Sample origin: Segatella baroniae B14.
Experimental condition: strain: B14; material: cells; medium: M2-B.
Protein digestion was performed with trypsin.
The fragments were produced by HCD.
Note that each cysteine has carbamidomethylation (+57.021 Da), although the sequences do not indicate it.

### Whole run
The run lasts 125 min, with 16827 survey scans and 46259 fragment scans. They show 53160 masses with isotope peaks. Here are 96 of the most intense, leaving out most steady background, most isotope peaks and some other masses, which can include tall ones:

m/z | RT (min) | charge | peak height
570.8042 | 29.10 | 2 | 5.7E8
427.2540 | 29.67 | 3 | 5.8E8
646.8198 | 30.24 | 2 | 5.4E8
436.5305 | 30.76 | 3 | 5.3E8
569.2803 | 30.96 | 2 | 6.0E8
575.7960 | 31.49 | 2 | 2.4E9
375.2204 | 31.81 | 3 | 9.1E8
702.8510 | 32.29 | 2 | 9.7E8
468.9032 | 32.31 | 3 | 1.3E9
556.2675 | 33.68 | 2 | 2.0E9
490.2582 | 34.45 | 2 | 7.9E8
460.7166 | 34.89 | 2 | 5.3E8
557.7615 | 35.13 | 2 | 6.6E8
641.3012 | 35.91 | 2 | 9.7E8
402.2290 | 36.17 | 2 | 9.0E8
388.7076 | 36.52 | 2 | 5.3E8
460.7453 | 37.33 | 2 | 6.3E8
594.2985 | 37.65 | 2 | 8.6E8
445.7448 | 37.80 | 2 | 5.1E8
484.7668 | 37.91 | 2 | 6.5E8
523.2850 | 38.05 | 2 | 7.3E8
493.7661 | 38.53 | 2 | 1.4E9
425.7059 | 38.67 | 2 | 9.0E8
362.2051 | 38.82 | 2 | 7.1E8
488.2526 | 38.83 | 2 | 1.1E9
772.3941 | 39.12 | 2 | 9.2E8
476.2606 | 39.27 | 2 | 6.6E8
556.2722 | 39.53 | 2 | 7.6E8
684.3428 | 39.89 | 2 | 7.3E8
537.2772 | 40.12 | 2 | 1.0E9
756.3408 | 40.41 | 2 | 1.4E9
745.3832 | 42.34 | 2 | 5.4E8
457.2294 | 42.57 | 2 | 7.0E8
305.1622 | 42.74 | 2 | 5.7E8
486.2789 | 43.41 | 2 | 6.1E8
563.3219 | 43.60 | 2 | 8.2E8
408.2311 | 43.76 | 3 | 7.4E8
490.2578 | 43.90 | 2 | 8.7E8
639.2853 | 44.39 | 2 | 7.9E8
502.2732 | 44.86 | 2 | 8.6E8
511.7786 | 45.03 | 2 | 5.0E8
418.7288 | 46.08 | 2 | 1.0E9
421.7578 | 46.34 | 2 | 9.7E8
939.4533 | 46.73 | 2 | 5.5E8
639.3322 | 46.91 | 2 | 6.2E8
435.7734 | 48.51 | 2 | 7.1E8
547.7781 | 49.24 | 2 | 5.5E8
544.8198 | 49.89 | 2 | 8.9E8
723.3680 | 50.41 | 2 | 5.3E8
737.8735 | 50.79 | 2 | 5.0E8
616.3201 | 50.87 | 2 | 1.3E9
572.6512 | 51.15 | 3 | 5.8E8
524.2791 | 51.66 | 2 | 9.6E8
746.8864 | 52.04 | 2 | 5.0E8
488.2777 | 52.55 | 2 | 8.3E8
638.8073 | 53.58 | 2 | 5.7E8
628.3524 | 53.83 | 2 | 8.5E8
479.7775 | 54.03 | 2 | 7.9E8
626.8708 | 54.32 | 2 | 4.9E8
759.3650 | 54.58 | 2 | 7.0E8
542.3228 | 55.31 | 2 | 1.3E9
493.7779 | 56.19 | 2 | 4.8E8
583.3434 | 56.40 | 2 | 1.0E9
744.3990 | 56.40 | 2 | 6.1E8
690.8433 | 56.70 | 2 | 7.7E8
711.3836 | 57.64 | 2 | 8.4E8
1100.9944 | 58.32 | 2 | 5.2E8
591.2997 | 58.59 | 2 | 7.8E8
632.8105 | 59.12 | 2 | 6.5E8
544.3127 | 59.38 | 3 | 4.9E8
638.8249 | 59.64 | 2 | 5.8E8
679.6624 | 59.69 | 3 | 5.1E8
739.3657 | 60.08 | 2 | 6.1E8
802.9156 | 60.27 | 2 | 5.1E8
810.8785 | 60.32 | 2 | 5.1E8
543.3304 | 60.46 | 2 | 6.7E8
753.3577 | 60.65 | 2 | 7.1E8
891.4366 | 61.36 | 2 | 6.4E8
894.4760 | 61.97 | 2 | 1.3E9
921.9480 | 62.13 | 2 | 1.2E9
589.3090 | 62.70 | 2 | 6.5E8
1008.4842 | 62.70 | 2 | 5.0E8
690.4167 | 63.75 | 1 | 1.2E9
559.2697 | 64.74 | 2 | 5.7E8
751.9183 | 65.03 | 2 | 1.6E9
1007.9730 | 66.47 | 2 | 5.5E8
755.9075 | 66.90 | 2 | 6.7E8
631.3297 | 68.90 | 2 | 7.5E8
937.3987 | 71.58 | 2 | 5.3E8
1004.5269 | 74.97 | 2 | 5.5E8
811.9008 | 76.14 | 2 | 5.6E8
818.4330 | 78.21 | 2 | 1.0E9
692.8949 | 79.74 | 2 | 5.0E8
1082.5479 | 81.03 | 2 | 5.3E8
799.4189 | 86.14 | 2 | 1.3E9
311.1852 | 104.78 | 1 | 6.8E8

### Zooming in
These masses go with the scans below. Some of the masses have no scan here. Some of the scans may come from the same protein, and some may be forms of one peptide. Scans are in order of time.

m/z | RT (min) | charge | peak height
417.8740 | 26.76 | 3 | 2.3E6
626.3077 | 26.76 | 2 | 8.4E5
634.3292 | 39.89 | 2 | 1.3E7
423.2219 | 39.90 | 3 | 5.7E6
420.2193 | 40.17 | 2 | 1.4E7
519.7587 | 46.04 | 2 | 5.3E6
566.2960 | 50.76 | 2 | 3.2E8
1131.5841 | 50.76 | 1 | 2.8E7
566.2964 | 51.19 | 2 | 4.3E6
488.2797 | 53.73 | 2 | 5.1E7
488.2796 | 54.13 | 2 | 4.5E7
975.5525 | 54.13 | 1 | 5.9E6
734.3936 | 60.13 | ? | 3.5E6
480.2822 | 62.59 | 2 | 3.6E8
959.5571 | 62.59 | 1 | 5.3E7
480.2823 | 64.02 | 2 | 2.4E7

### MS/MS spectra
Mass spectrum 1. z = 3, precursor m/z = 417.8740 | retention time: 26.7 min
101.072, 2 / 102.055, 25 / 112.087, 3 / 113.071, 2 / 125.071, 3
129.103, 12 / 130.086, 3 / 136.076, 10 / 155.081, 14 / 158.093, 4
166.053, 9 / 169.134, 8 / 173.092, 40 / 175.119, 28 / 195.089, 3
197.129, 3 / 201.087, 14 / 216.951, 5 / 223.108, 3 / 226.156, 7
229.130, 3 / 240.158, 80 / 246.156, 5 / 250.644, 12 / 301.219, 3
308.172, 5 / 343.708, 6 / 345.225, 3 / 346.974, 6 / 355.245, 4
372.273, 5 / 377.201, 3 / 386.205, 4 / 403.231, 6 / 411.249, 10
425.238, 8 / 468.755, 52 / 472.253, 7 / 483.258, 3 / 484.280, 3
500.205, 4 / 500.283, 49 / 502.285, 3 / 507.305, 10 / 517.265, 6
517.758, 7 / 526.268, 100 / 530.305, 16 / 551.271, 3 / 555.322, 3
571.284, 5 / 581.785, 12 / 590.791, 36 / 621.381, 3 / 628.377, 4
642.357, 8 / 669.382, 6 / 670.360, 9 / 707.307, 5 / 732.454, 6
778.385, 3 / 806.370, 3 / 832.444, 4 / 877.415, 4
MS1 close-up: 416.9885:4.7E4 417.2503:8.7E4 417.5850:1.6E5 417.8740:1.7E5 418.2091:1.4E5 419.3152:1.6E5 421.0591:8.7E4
Candidate: AEDSYRGQVAR [confident]
Protein: Putative tetratricopeptide repeat domain protein (PBR_1916, D8DZ11, Segatella baroniae)
Assignments: 101.072 (imm. Q) | 102.055 (imm. E) | 112.087 (imm. R-17) | 136.076 (imm. Y) | 158.093 (y1-17) | 173.092 (a2) | 175.119 (y1) | 201.087 (b2) | 229.130 (y2-17) | 246.156 (y2) | 343.708 (y6^2+) | 345.225 (y3) | 425.238 (y7^2+) | 468.755 (y8^2+) | 517.265 (y9-18^2+) | 517.758 (y9-17^2+) | 526.268 (y9^2+) | 530.305 (y5) | 581.785 (y10-18^2+) | 590.791 (y10^2+) | 669.382 (y6-17) | 832.444 (y7-17)

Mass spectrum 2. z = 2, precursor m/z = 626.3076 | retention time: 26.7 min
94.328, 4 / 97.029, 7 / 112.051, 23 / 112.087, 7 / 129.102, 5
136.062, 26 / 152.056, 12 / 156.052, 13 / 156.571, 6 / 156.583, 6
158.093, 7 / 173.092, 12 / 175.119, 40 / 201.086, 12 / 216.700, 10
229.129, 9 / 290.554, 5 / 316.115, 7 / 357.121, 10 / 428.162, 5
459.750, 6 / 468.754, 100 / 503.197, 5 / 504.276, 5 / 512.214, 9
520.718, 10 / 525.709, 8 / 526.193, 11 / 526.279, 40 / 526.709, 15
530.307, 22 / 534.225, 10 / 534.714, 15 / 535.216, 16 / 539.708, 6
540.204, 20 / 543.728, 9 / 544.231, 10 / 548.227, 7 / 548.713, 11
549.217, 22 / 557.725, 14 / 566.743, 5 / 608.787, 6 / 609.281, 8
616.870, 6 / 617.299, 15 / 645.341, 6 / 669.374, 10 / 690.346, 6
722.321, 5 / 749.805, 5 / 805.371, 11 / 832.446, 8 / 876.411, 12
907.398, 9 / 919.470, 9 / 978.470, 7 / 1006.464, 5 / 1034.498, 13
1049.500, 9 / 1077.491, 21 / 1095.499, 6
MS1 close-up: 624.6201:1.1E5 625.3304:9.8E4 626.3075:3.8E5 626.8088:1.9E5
Same neutral mass as scan 1, in a different charge state and at about the same time. Shared peaks include that scan's b2, y1, y5 and y8^2+.
Candidate: AEDSYRGQVAR [confident]
Protein: Putative tetratricopeptide repeat domain protein (PBR_1916, D8DZ11, Segatella baroniae)
Assignments: 112.087 (imm. R-17) | 158.093 (y1-17) | 173.092 (a2) | 175.119 (y1) | 201.086 (b2) | 229.129 (y2-17) | 316.115 (b3) | 459.750 (y8-18^2+) | 468.754 (y8^2+) | 530.307 (y5) | 617.299 (precursor-18^2+) | 669.374 (y6-17) | 722.321 (b6) | 832.446 (y7-17) | 907.398 (b8) | 919.470 (y8-17) | 978.470 (a9) | 1006.464 (b9) | 1034.498 (y9-17) | 1049.500 (a10) | 1077.491 (b10)

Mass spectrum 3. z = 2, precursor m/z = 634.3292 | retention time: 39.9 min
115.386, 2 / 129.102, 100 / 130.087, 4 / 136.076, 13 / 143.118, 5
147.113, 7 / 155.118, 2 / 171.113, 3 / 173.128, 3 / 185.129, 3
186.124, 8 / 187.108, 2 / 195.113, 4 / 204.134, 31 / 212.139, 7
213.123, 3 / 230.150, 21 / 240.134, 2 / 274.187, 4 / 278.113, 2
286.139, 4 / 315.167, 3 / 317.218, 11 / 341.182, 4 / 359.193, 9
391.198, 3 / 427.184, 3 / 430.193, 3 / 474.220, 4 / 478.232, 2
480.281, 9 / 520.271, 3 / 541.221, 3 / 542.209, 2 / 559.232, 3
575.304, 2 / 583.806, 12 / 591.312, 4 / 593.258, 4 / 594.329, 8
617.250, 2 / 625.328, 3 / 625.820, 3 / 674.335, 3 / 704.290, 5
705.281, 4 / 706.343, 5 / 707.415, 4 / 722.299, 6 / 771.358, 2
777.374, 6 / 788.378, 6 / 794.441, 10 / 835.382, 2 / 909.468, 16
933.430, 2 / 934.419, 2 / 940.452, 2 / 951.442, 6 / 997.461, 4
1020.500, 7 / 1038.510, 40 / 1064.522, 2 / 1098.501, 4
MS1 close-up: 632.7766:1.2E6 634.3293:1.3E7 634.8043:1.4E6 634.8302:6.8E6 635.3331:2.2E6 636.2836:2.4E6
Candidate: TKEDSLNYIGK [confident]
Protein: Putative tetratricopeptide repeat domain protein (PBR_1916, D8DZ11, Segatella baroniae)
Assignments: 129.102 (y1-18) | 130.087 (y1-17) | 136.076 (imm. Y) | 143.118 (int IG-28) | 147.113 (y1) | 171.113 (int IG) | 186.124 (y2-18) | 187.108 (y2-17) | 204.134 (y2) | 212.139 (b2-18) | 213.123 (b2-17) | 230.150 (b2) | 278.113 (int NY) | 315.167 (int SLN) | 317.218 (y3) | 341.182 (b3-18) | 359.193 (b3) | 391.198 (int LNY) | 430.193 (int DSLN) | 474.220 (b4) | 478.232 (int SLNY) | 480.281 (y4) | 583.806 (y10^2+) | 594.329 (y5) | 625.328 (precursor-18^2+) | 625.820 (precursor-17^2+) | 674.335 (b6) | 707.415 (y6) | 771.358 (b7-17) | 788.378 (b7) | 794.441 (y7) | 909.468 (y8) | 933.430 (b8-18) | 934.419 (b8-17) | 951.442 (b8) | 1020.500 (y9-18) | 1038.510 (y9) | 1064.522 (b9)

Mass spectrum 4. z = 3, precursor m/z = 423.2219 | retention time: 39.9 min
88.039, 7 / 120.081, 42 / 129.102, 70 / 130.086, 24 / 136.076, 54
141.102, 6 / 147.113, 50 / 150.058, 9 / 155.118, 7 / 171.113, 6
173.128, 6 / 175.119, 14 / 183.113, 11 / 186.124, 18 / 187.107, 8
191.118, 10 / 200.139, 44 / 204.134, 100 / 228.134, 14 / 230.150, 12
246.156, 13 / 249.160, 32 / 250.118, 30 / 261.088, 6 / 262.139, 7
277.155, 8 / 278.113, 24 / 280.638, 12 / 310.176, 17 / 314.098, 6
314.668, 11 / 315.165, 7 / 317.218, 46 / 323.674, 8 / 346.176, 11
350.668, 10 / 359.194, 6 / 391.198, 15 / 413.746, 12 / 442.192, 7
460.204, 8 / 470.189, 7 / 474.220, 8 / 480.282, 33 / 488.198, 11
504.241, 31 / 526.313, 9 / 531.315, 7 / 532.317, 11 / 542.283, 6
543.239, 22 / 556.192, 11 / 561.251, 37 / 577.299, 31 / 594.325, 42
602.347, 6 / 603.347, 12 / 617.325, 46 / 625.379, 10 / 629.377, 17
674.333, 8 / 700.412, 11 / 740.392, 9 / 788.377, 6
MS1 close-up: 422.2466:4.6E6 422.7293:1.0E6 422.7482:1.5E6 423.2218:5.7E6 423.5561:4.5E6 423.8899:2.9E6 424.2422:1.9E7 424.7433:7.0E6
The same neutral mass as scan 3, in a different charge state and at about the same time. Recurring here: that scan's b4, b6, b7, y1, y2, y3, y4 and y5.
Candidate: TKEDSLNYIGK [confident]
Protein: Putative tetratricopeptide repeat domain protein (PBR_1916, D8DZ11, Segatella baroniae)
Assignments: 88.039 (imm. D) | 129.102 (y1-18) | 130.086 (y1-17) | 136.076 (imm. Y) | 147.113 (y1) | 171.113 (int IG) | 186.124 (y2-18) | 187.107 (y2-17) | 200.139 (int LN-28) | 204.134 (y2) | 228.134 (int LN) | 230.150 (b2) | 249.160 (int YI-28) | 250.118 (int NY-28) | 277.155 (int YI) | 278.113 (int NY) | 315.165 (int SLN) | 317.218 (y3) | 359.194 (b3) | 391.198 (int LNY) | 460.204 (int KEDS) | 474.220 (b4) | 480.282 (y4) | 543.239 (b5-18) | 561.251 (b5) | 577.299 (y5-17) | 594.325 (y5) | 674.333 (b6) | 788.377 (b7)

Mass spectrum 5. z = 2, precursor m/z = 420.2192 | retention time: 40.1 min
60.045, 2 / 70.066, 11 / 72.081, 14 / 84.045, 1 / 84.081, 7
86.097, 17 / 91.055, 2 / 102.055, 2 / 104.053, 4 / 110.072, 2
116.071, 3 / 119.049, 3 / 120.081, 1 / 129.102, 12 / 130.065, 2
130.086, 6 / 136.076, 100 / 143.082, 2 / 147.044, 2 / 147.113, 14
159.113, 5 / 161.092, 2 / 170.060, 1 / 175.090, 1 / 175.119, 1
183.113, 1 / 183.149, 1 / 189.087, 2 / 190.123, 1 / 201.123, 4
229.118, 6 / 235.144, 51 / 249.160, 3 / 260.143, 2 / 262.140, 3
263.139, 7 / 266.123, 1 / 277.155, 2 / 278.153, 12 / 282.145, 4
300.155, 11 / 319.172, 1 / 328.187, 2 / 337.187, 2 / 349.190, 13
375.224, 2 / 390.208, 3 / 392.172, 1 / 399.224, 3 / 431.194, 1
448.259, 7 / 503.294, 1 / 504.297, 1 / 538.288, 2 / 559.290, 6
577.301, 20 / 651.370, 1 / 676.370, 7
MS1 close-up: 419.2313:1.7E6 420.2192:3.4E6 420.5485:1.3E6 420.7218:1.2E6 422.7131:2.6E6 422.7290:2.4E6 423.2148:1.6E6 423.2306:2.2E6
Candidate: YVEVAMK [confident]
Protein: Putative tetratricopeptide repeat domain protein (PBR_1916, D8DZ11, Segatella baroniae)
Assignments: 72.081 (imm. V) | 84.045 (imm. E-18) | 84.081 (imm. K-17) | 102.055 (imm. E) | 104.053 (imm. M) | 129.102 (y1-18) | 130.086 (y1-17) | 136.076 (imm. Y) | 147.113 (y1) | 201.123 (int VE-28) | 229.118 (int VE) | 235.144 (a2) | 260.143 (y2-18) | 263.139 (b2) | 278.153 (y2) | 282.145 (int EVA-18) | 300.155 (int EVA) | 328.187 (int VEV) | 349.190 (y3) | 399.224 (int VEVA) | 431.194 (int EVAM) | 448.259 (y4) | 559.290 (y5-18) | 577.301 (y5) | 676.370 (y6)

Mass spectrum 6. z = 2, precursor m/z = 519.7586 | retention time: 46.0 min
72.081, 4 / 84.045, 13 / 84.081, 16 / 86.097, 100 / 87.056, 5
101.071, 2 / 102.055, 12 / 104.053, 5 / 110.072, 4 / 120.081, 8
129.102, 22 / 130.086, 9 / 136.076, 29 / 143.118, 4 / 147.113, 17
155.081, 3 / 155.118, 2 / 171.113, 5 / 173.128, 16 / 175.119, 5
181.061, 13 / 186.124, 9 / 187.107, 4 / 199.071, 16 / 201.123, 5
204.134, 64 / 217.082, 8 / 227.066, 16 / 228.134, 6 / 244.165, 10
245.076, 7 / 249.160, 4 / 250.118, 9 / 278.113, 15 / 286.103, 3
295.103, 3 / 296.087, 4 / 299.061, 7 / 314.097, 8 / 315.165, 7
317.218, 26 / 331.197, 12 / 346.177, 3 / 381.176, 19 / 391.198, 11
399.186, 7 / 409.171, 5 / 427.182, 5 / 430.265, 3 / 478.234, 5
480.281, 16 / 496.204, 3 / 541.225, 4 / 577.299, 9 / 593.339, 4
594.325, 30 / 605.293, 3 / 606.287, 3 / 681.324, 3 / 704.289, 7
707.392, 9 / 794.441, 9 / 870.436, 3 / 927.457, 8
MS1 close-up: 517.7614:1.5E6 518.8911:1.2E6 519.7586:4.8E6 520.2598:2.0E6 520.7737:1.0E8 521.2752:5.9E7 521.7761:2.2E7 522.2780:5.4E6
Relative to scan 3, this peptide measures about 229.14 Da lighter. Recurring here: scan 3's y1, y2, y3, y4, y5 and y7. Shifted by that mass: that scan's b4 to 245.076 (b2 here).
Candidate: EDSLNYIGK [confident]
Protein: Putative tetratricopeptide repeat domain protein (PBR_1916, D8DZ11, Segatella baroniae)
Assignments: 84.045 (imm. E-18) | 84.081 (imm. K-17) | 86.097 (imm. L/I) | 87.056 (imm. N) | 102.055 (a1) | 129.102 (y1-18) | 130.086 (y1-17) | 136.076 (imm. Y) | 143.118 (int IG-28) | 147.113 (y1) | 171.113 (int IG) | 173.128 (int SL-28) | 186.124 (y2-18) | 187.107 (y2-17) | 201.123 (int SL) | 204.134 (y2) | 217.082 (a2) | 227.066 (b2-18) | 228.134 (int LN) | 245.076 (b2) | 250.118 (int NY-28) | 278.113 (int NY) | 314.097 (b3-18) | 315.165 (int SLN) | 317.218 (y3) | 391.198 (int LNY) | 427.182 (b4-18) | 480.281 (y4) | 541.225 (b5-18) | 577.299 (y5-17) | 594.325 (y5) | 704.289 (b6-18) | 794.441 (y7)

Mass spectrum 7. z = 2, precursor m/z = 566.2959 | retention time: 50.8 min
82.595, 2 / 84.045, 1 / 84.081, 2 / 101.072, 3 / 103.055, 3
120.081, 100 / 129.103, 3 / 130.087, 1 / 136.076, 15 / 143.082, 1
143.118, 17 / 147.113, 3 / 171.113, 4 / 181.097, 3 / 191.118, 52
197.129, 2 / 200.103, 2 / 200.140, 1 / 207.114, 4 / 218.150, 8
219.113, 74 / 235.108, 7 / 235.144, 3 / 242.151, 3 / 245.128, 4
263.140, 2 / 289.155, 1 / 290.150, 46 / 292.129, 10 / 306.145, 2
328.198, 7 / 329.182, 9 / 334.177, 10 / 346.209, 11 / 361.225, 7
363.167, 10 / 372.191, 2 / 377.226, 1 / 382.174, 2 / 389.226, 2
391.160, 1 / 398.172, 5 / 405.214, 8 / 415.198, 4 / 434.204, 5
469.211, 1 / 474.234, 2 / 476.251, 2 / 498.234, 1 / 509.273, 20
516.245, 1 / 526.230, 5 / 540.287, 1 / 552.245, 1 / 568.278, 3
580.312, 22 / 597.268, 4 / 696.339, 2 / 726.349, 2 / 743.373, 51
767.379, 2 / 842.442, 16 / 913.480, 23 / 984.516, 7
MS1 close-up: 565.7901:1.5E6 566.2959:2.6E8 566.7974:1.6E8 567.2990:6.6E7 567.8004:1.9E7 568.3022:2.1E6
Candidate: FAAVYAYQAK [confident]
Protein: Putative tetratricopeptide repeat domain protein (PBR_1916, D8DZ11, Segatella baroniae)
Assignments: 84.045 (imm. Q-17) | 84.081 (imm. K-17) | 101.072 (imm. Q) | 120.081 (imm. F) | 129.103 (y1-18) | 130.087 (y1-17) | 136.076 (imm. Y) | 143.082 (int AA) | 143.118 (int AV-28) | 147.113 (y1) | 171.113 (int AV) | 191.118 (a2) | 200.103 (int QA) | 200.140 (y2-18) | 207.114 (int YA-28) | 218.150 (y2) | 219.113 (b2) | 235.108 (int YA) | 235.144 (int VY-28) | 242.151 (int AAV) | 263.140 (int VY) | 290.150 (b3) | 292.129 (int YQ) | 328.198 (y3-18) | 329.182 (y3-17) | 334.177 (int AVY) | 346.209 (y3) | 363.167 (int AYQ) | 372.191 (y6^2+) | 398.172 (int YAY) | 405.214 (int AAVY) | 434.204 (int AYQA) | 509.273 (y4) | 526.230 (int YAYQ) | 580.312 (y5) | 726.349 (y6-17) | 743.373 (y6) | 842.442 (y7) | 913.480 (y8) | 984.516 (y9)

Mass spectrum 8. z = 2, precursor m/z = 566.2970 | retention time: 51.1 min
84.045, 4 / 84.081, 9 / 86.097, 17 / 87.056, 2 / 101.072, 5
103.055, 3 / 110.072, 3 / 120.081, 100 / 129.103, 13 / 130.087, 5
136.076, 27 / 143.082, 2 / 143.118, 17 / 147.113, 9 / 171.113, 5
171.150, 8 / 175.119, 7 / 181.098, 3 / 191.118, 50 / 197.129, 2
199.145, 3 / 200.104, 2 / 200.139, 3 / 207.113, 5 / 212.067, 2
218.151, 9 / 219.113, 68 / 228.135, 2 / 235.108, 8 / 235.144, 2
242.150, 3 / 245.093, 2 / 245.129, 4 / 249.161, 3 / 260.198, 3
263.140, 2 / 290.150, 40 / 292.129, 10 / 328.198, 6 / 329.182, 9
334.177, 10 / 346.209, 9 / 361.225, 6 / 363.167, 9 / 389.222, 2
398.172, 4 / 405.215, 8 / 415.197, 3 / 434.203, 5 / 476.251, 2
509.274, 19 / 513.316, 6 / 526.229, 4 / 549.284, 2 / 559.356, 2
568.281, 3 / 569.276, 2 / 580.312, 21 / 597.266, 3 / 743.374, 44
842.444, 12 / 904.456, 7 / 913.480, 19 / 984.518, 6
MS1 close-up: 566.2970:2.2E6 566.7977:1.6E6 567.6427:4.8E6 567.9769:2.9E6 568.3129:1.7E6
Same precursor as scan 7 and at about the same time. The peaks in common include scan 7's y2, y3, y4, y5, y6, y7, y8 and y9.
Candidate: FAAVYAYQAK [confident]
Protein: Putative tetratricopeptide repeat domain protein (PBR_1916, D8DZ11, Segatella baroniae)
Assignments: 84.045 (imm. Q-17) | 84.081 (imm. K-17) | 101.072 (imm. Q) | 120.081 (imm. F) | 129.103 (y1-18) | 130.087 (y1-17) | 136.076 (imm. Y) | 143.082 (int AA) | 143.118 (int AV-28) | 147.113 (y1) | 171.113 (int AV) | 191.118 (a2) | 200.104 (int QA) | 200.139 (y2-18) | 207.113 (int YA-28) | 218.151 (y2) | 219.113 (b2) | 235.108 (int YA) | 235.144 (int VY-28) | 242.150 (int AAV) | 263.140 (int VY) | 290.150 (b3) | 292.129 (int YQ) | 328.198 (y3-18) | 329.182 (y3-17) | 334.177 (int AVY) | 346.209 (y3) | 361.225 (a4) | 363.167 (int AYQ) | 389.222 (b4) | 398.172 (int YAY) | 405.215 (int AAVY) | 434.203 (int AYQA) | 509.274 (y4) | 526.229 (int YAYQ) | 580.312 (y5) | 743.374 (y6) | 842.444 (y7) | 913.480 (y8) | 984.518 (y9)

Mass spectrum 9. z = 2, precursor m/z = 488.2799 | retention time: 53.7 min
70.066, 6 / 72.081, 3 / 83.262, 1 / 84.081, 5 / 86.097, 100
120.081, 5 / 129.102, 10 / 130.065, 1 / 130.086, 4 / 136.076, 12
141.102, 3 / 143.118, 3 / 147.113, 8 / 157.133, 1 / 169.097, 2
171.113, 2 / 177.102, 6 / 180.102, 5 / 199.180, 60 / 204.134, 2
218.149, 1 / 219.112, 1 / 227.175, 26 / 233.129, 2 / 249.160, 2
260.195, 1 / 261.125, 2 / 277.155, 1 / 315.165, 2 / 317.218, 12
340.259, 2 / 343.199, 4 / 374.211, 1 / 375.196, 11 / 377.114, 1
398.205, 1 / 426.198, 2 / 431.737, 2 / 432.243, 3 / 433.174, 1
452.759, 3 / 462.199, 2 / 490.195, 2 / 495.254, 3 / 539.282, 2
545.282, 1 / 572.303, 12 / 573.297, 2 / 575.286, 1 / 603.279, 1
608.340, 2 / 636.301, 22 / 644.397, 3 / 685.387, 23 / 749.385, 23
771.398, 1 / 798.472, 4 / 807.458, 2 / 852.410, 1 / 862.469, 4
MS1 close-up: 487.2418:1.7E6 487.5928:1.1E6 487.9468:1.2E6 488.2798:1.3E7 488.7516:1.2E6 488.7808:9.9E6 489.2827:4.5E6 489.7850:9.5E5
Candidate: LLIM(ox)GDGLK [confident]
Protein: Putative tetratricopeptide repeat domain protein (PBR_1916, D8DZ11, Segatella baroniae)
Assignments: 84.081 (imm. K-17) | 86.097 (imm. L/I) | 129.102 (y1-18) | 130.086 (y1-17) | 143.118 (int GL-28) | 147.113 (y1) | 171.113 (int GL) | 199.180 (a2) | 227.175 (b2) | 260.195 (y2) | 261.125 (int IM(ox)) | 317.218 (y3) | 340.259 (b3) | 343.199 (y7-64^2+) | 374.211 (int LIM(ox)) | 375.196 (y7^2+) | 377.114 (int M(ox)GDG) | 431.737 (y8^2+) | 432.243 (y4) | 433.174 (int IM(ox)GD) | 572.303 (y6-64) | 636.301 (y6) | 685.387 (y7-64) | 749.385 (y7) | 798.472 (y8-64) | 862.469 (y8)

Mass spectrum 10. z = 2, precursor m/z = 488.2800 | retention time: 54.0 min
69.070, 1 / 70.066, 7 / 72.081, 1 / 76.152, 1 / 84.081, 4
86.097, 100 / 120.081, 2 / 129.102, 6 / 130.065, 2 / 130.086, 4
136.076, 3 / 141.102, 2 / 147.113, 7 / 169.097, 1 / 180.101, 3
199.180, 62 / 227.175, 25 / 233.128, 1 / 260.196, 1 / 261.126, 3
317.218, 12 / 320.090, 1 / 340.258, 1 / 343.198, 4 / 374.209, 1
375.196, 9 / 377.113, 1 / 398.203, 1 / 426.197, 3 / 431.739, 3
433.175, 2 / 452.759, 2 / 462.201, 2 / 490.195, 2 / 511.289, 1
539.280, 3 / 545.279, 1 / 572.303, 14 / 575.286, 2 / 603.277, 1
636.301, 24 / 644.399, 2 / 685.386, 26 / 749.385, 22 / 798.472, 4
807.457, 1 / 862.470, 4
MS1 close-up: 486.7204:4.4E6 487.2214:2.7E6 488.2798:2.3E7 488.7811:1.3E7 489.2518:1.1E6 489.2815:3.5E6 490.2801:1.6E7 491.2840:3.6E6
Same precursor as scan 9 and at about the same time. Shared peaks include scan 9's y1, y2, y3, y6, y7, y7^2+, y8 and y8^2+.
Candidate: LLIM(ox)GDGLK [confident]
Protein: Putative tetratricopeptide repeat domain protein (PBR_1916, D8DZ11, Segatella baroniae)
Assignments: 84.081 (imm. K-17) | 86.097 (imm. L/I) | 129.102 (y1-18) | 130.086 (y1-17) | 147.113 (y1) | 199.180 (a2) | 227.175 (b2) | 260.196 (y2) | 261.126 (int IM(ox)) | 317.218 (y3) | 320.090 (int M(ox)GD) | 340.258 (b3) | 343.198 (y7-64^2+) | 374.209 (int LIM(ox)) | 375.196 (y7^2+) | 377.113 (int M(ox)GDG) | 431.739 (y8^2+) | 433.175 (int IM(ox)GD) | 572.303 (y6-64) | 636.301 (y6) | 685.386 (y7-64) | 749.385 (y7) | 798.472 (y8-64) | 862.470 (y8)

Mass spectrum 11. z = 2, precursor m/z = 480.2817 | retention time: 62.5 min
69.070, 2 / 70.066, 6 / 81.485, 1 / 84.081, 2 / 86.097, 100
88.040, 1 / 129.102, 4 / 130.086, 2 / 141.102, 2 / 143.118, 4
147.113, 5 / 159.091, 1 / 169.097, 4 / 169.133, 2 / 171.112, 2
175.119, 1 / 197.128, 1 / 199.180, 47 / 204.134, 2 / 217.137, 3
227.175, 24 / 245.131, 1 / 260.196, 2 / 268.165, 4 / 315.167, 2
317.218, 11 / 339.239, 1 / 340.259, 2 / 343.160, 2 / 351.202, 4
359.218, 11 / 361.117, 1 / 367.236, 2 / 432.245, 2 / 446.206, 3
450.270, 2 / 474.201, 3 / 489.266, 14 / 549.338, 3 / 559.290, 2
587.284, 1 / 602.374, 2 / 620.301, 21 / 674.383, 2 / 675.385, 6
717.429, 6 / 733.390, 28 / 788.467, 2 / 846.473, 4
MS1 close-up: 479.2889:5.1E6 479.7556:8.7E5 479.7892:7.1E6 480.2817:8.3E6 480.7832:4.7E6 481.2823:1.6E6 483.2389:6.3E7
Against scan 9, the neutral mass is about 16.00 Da lighter. The peaks in common include that scan's b2, b3, y1, y2, y3 and y4. Shifted by that mass: that scan's y6 to 620.301, y7 to 733.390, y8 to 846.473.
Candidate: LLIMGDGLK [confident]
Protein: Putative tetratricopeptide repeat domain protein (PBR_1916, D8DZ11, Segatella baroniae)
Assignments: 84.081 (imm. K-17) | 86.097 (imm. L/I) | 88.040 (imm. D) | 129.102 (y1-18) | 130.086 (y1-17) | 143.118 (int GL-28) | 147.113 (y1) | 171.112 (int GL) | 199.180 (a2) | 217.137 (int IM-28) | 227.175 (b2) | 245.131 (int IM) | 260.196 (y2) | 317.218 (y3) | 340.259 (b3) | 343.160 (int GDGL) | 361.117 (int MGDG) | 432.245 (y4) | 489.266 (y5) | 620.301 (y6) | 733.390 (y7) | 846.473 (y8)
Likely co-fragmented peptide: AGIPAVVFGK (2+, m/z 479.79): 204.134 (y2) | 351.202 (y3) | 450.270 (y4) | 549.338 (y5) | 717.429 (y7)

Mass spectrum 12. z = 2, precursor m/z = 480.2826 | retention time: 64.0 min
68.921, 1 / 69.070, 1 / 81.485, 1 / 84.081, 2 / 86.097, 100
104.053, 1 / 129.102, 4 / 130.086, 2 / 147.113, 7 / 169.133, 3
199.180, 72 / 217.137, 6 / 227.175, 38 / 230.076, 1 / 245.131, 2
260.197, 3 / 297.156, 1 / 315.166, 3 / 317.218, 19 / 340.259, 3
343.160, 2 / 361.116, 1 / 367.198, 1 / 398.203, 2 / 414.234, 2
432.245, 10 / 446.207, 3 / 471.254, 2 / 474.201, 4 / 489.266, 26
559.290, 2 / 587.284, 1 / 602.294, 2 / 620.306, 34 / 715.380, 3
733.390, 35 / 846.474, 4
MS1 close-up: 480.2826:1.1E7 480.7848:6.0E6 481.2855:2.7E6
The same precursor as scan 11. The peaks in common include scan 11's y1, y2, y3, y4, y5, y6, y7 and y8.
Candidate: LLIMGDGLK [confident]
Protein: Putative tetratricopeptide repeat domain protein (PBR_1916, D8DZ11, Segatella baroniae)
Assignments: 84.081 (imm. K-17) | 86.097 (imm. L/I) | 104.053 (imm. M) | 129.102 (y1-18) | 130.086 (y1-17) | 147.113 (y1) | 199.180 (a2) | 217.137 (int IM-28) | 227.175 (b2) | 230.076 (int GDG) | 245.131 (int IM) | 260.197 (y2) | 317.218 (y3) | 340.259 (b3) | 343.160 (int GDGL) | 361.116 (int MGDG) | 367.198 (y7^2+) | 414.234 (y4-18) | 432.245 (y4) | 471.254 (y5-18) | 489.266 (y5) | 602.294 (y6-18) | 620.306 (y6) | 715.380 (y7-18) | 733.390 (y7) | 846.474 (y8)

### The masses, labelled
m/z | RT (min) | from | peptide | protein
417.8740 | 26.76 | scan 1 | AEDSYRGQVAR | Putative tetratricopeptide repeat domain protein (D8DZ11)
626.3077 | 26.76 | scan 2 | AEDSYRGQVAR | Putative tetratricopeptide repeat domain protein (D8DZ11)
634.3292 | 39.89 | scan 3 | TKEDSLNYIGK | Putative tetratricopeptide repeat domain protein (D8DZ11)
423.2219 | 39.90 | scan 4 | TKEDSLNYIGK | Putative tetratricopeptide repeat domain protein (D8DZ11)
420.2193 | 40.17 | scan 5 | YVEVAMK | Putative tetratricopeptide repeat domain protein (D8DZ11)
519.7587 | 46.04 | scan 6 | EDSLNYIGK | Putative tetratricopeptide repeat domain protein (D8DZ11)
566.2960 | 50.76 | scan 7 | FAAVYAYQAK | Putative tetratricopeptide repeat domain protein (D8DZ11)
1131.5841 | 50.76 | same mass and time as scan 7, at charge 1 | FAAVYAYQAK | Putative tetratricopeptide repeat domain protein (D8DZ11)
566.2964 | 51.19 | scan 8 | FAAVYAYQAK | Putative tetratricopeptide repeat domain protein (D8DZ11)
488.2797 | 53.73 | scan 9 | LLIM(ox)GDGLK | Putative tetratricopeptide repeat domain protein (D8DZ11)
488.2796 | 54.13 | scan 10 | LLIM(ox)GDGLK | Putative tetratricopeptide repeat domain protein (D8DZ11)
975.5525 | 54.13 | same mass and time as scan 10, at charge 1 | LLIM(ox)GDGLK | Putative tetratricopeptide repeat domain protein (D8DZ11)
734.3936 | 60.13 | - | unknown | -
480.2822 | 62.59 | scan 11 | LLIMGDGLK | Putative tetratricopeptide repeat domain protein (D8DZ11)
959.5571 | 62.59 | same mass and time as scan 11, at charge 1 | LLIMGDGLK | Putative tetratricopeptide repeat domain protein (D8DZ11)
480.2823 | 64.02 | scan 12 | LLIMGDGLK | Putative tetratricopeptide repeat domain protein (D8DZ11)

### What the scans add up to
- Scans 1, 2, 3, 4, 5, 6, 7, 8, 9, 10, 11 and 12: 6 peptides of Putative tetratricopeptide repeat domain protein (PBR_1916, D8DZ11, Segatella baroniae). These scans cover residues 182-202, 210-216 and 229-248 of its 403 residues.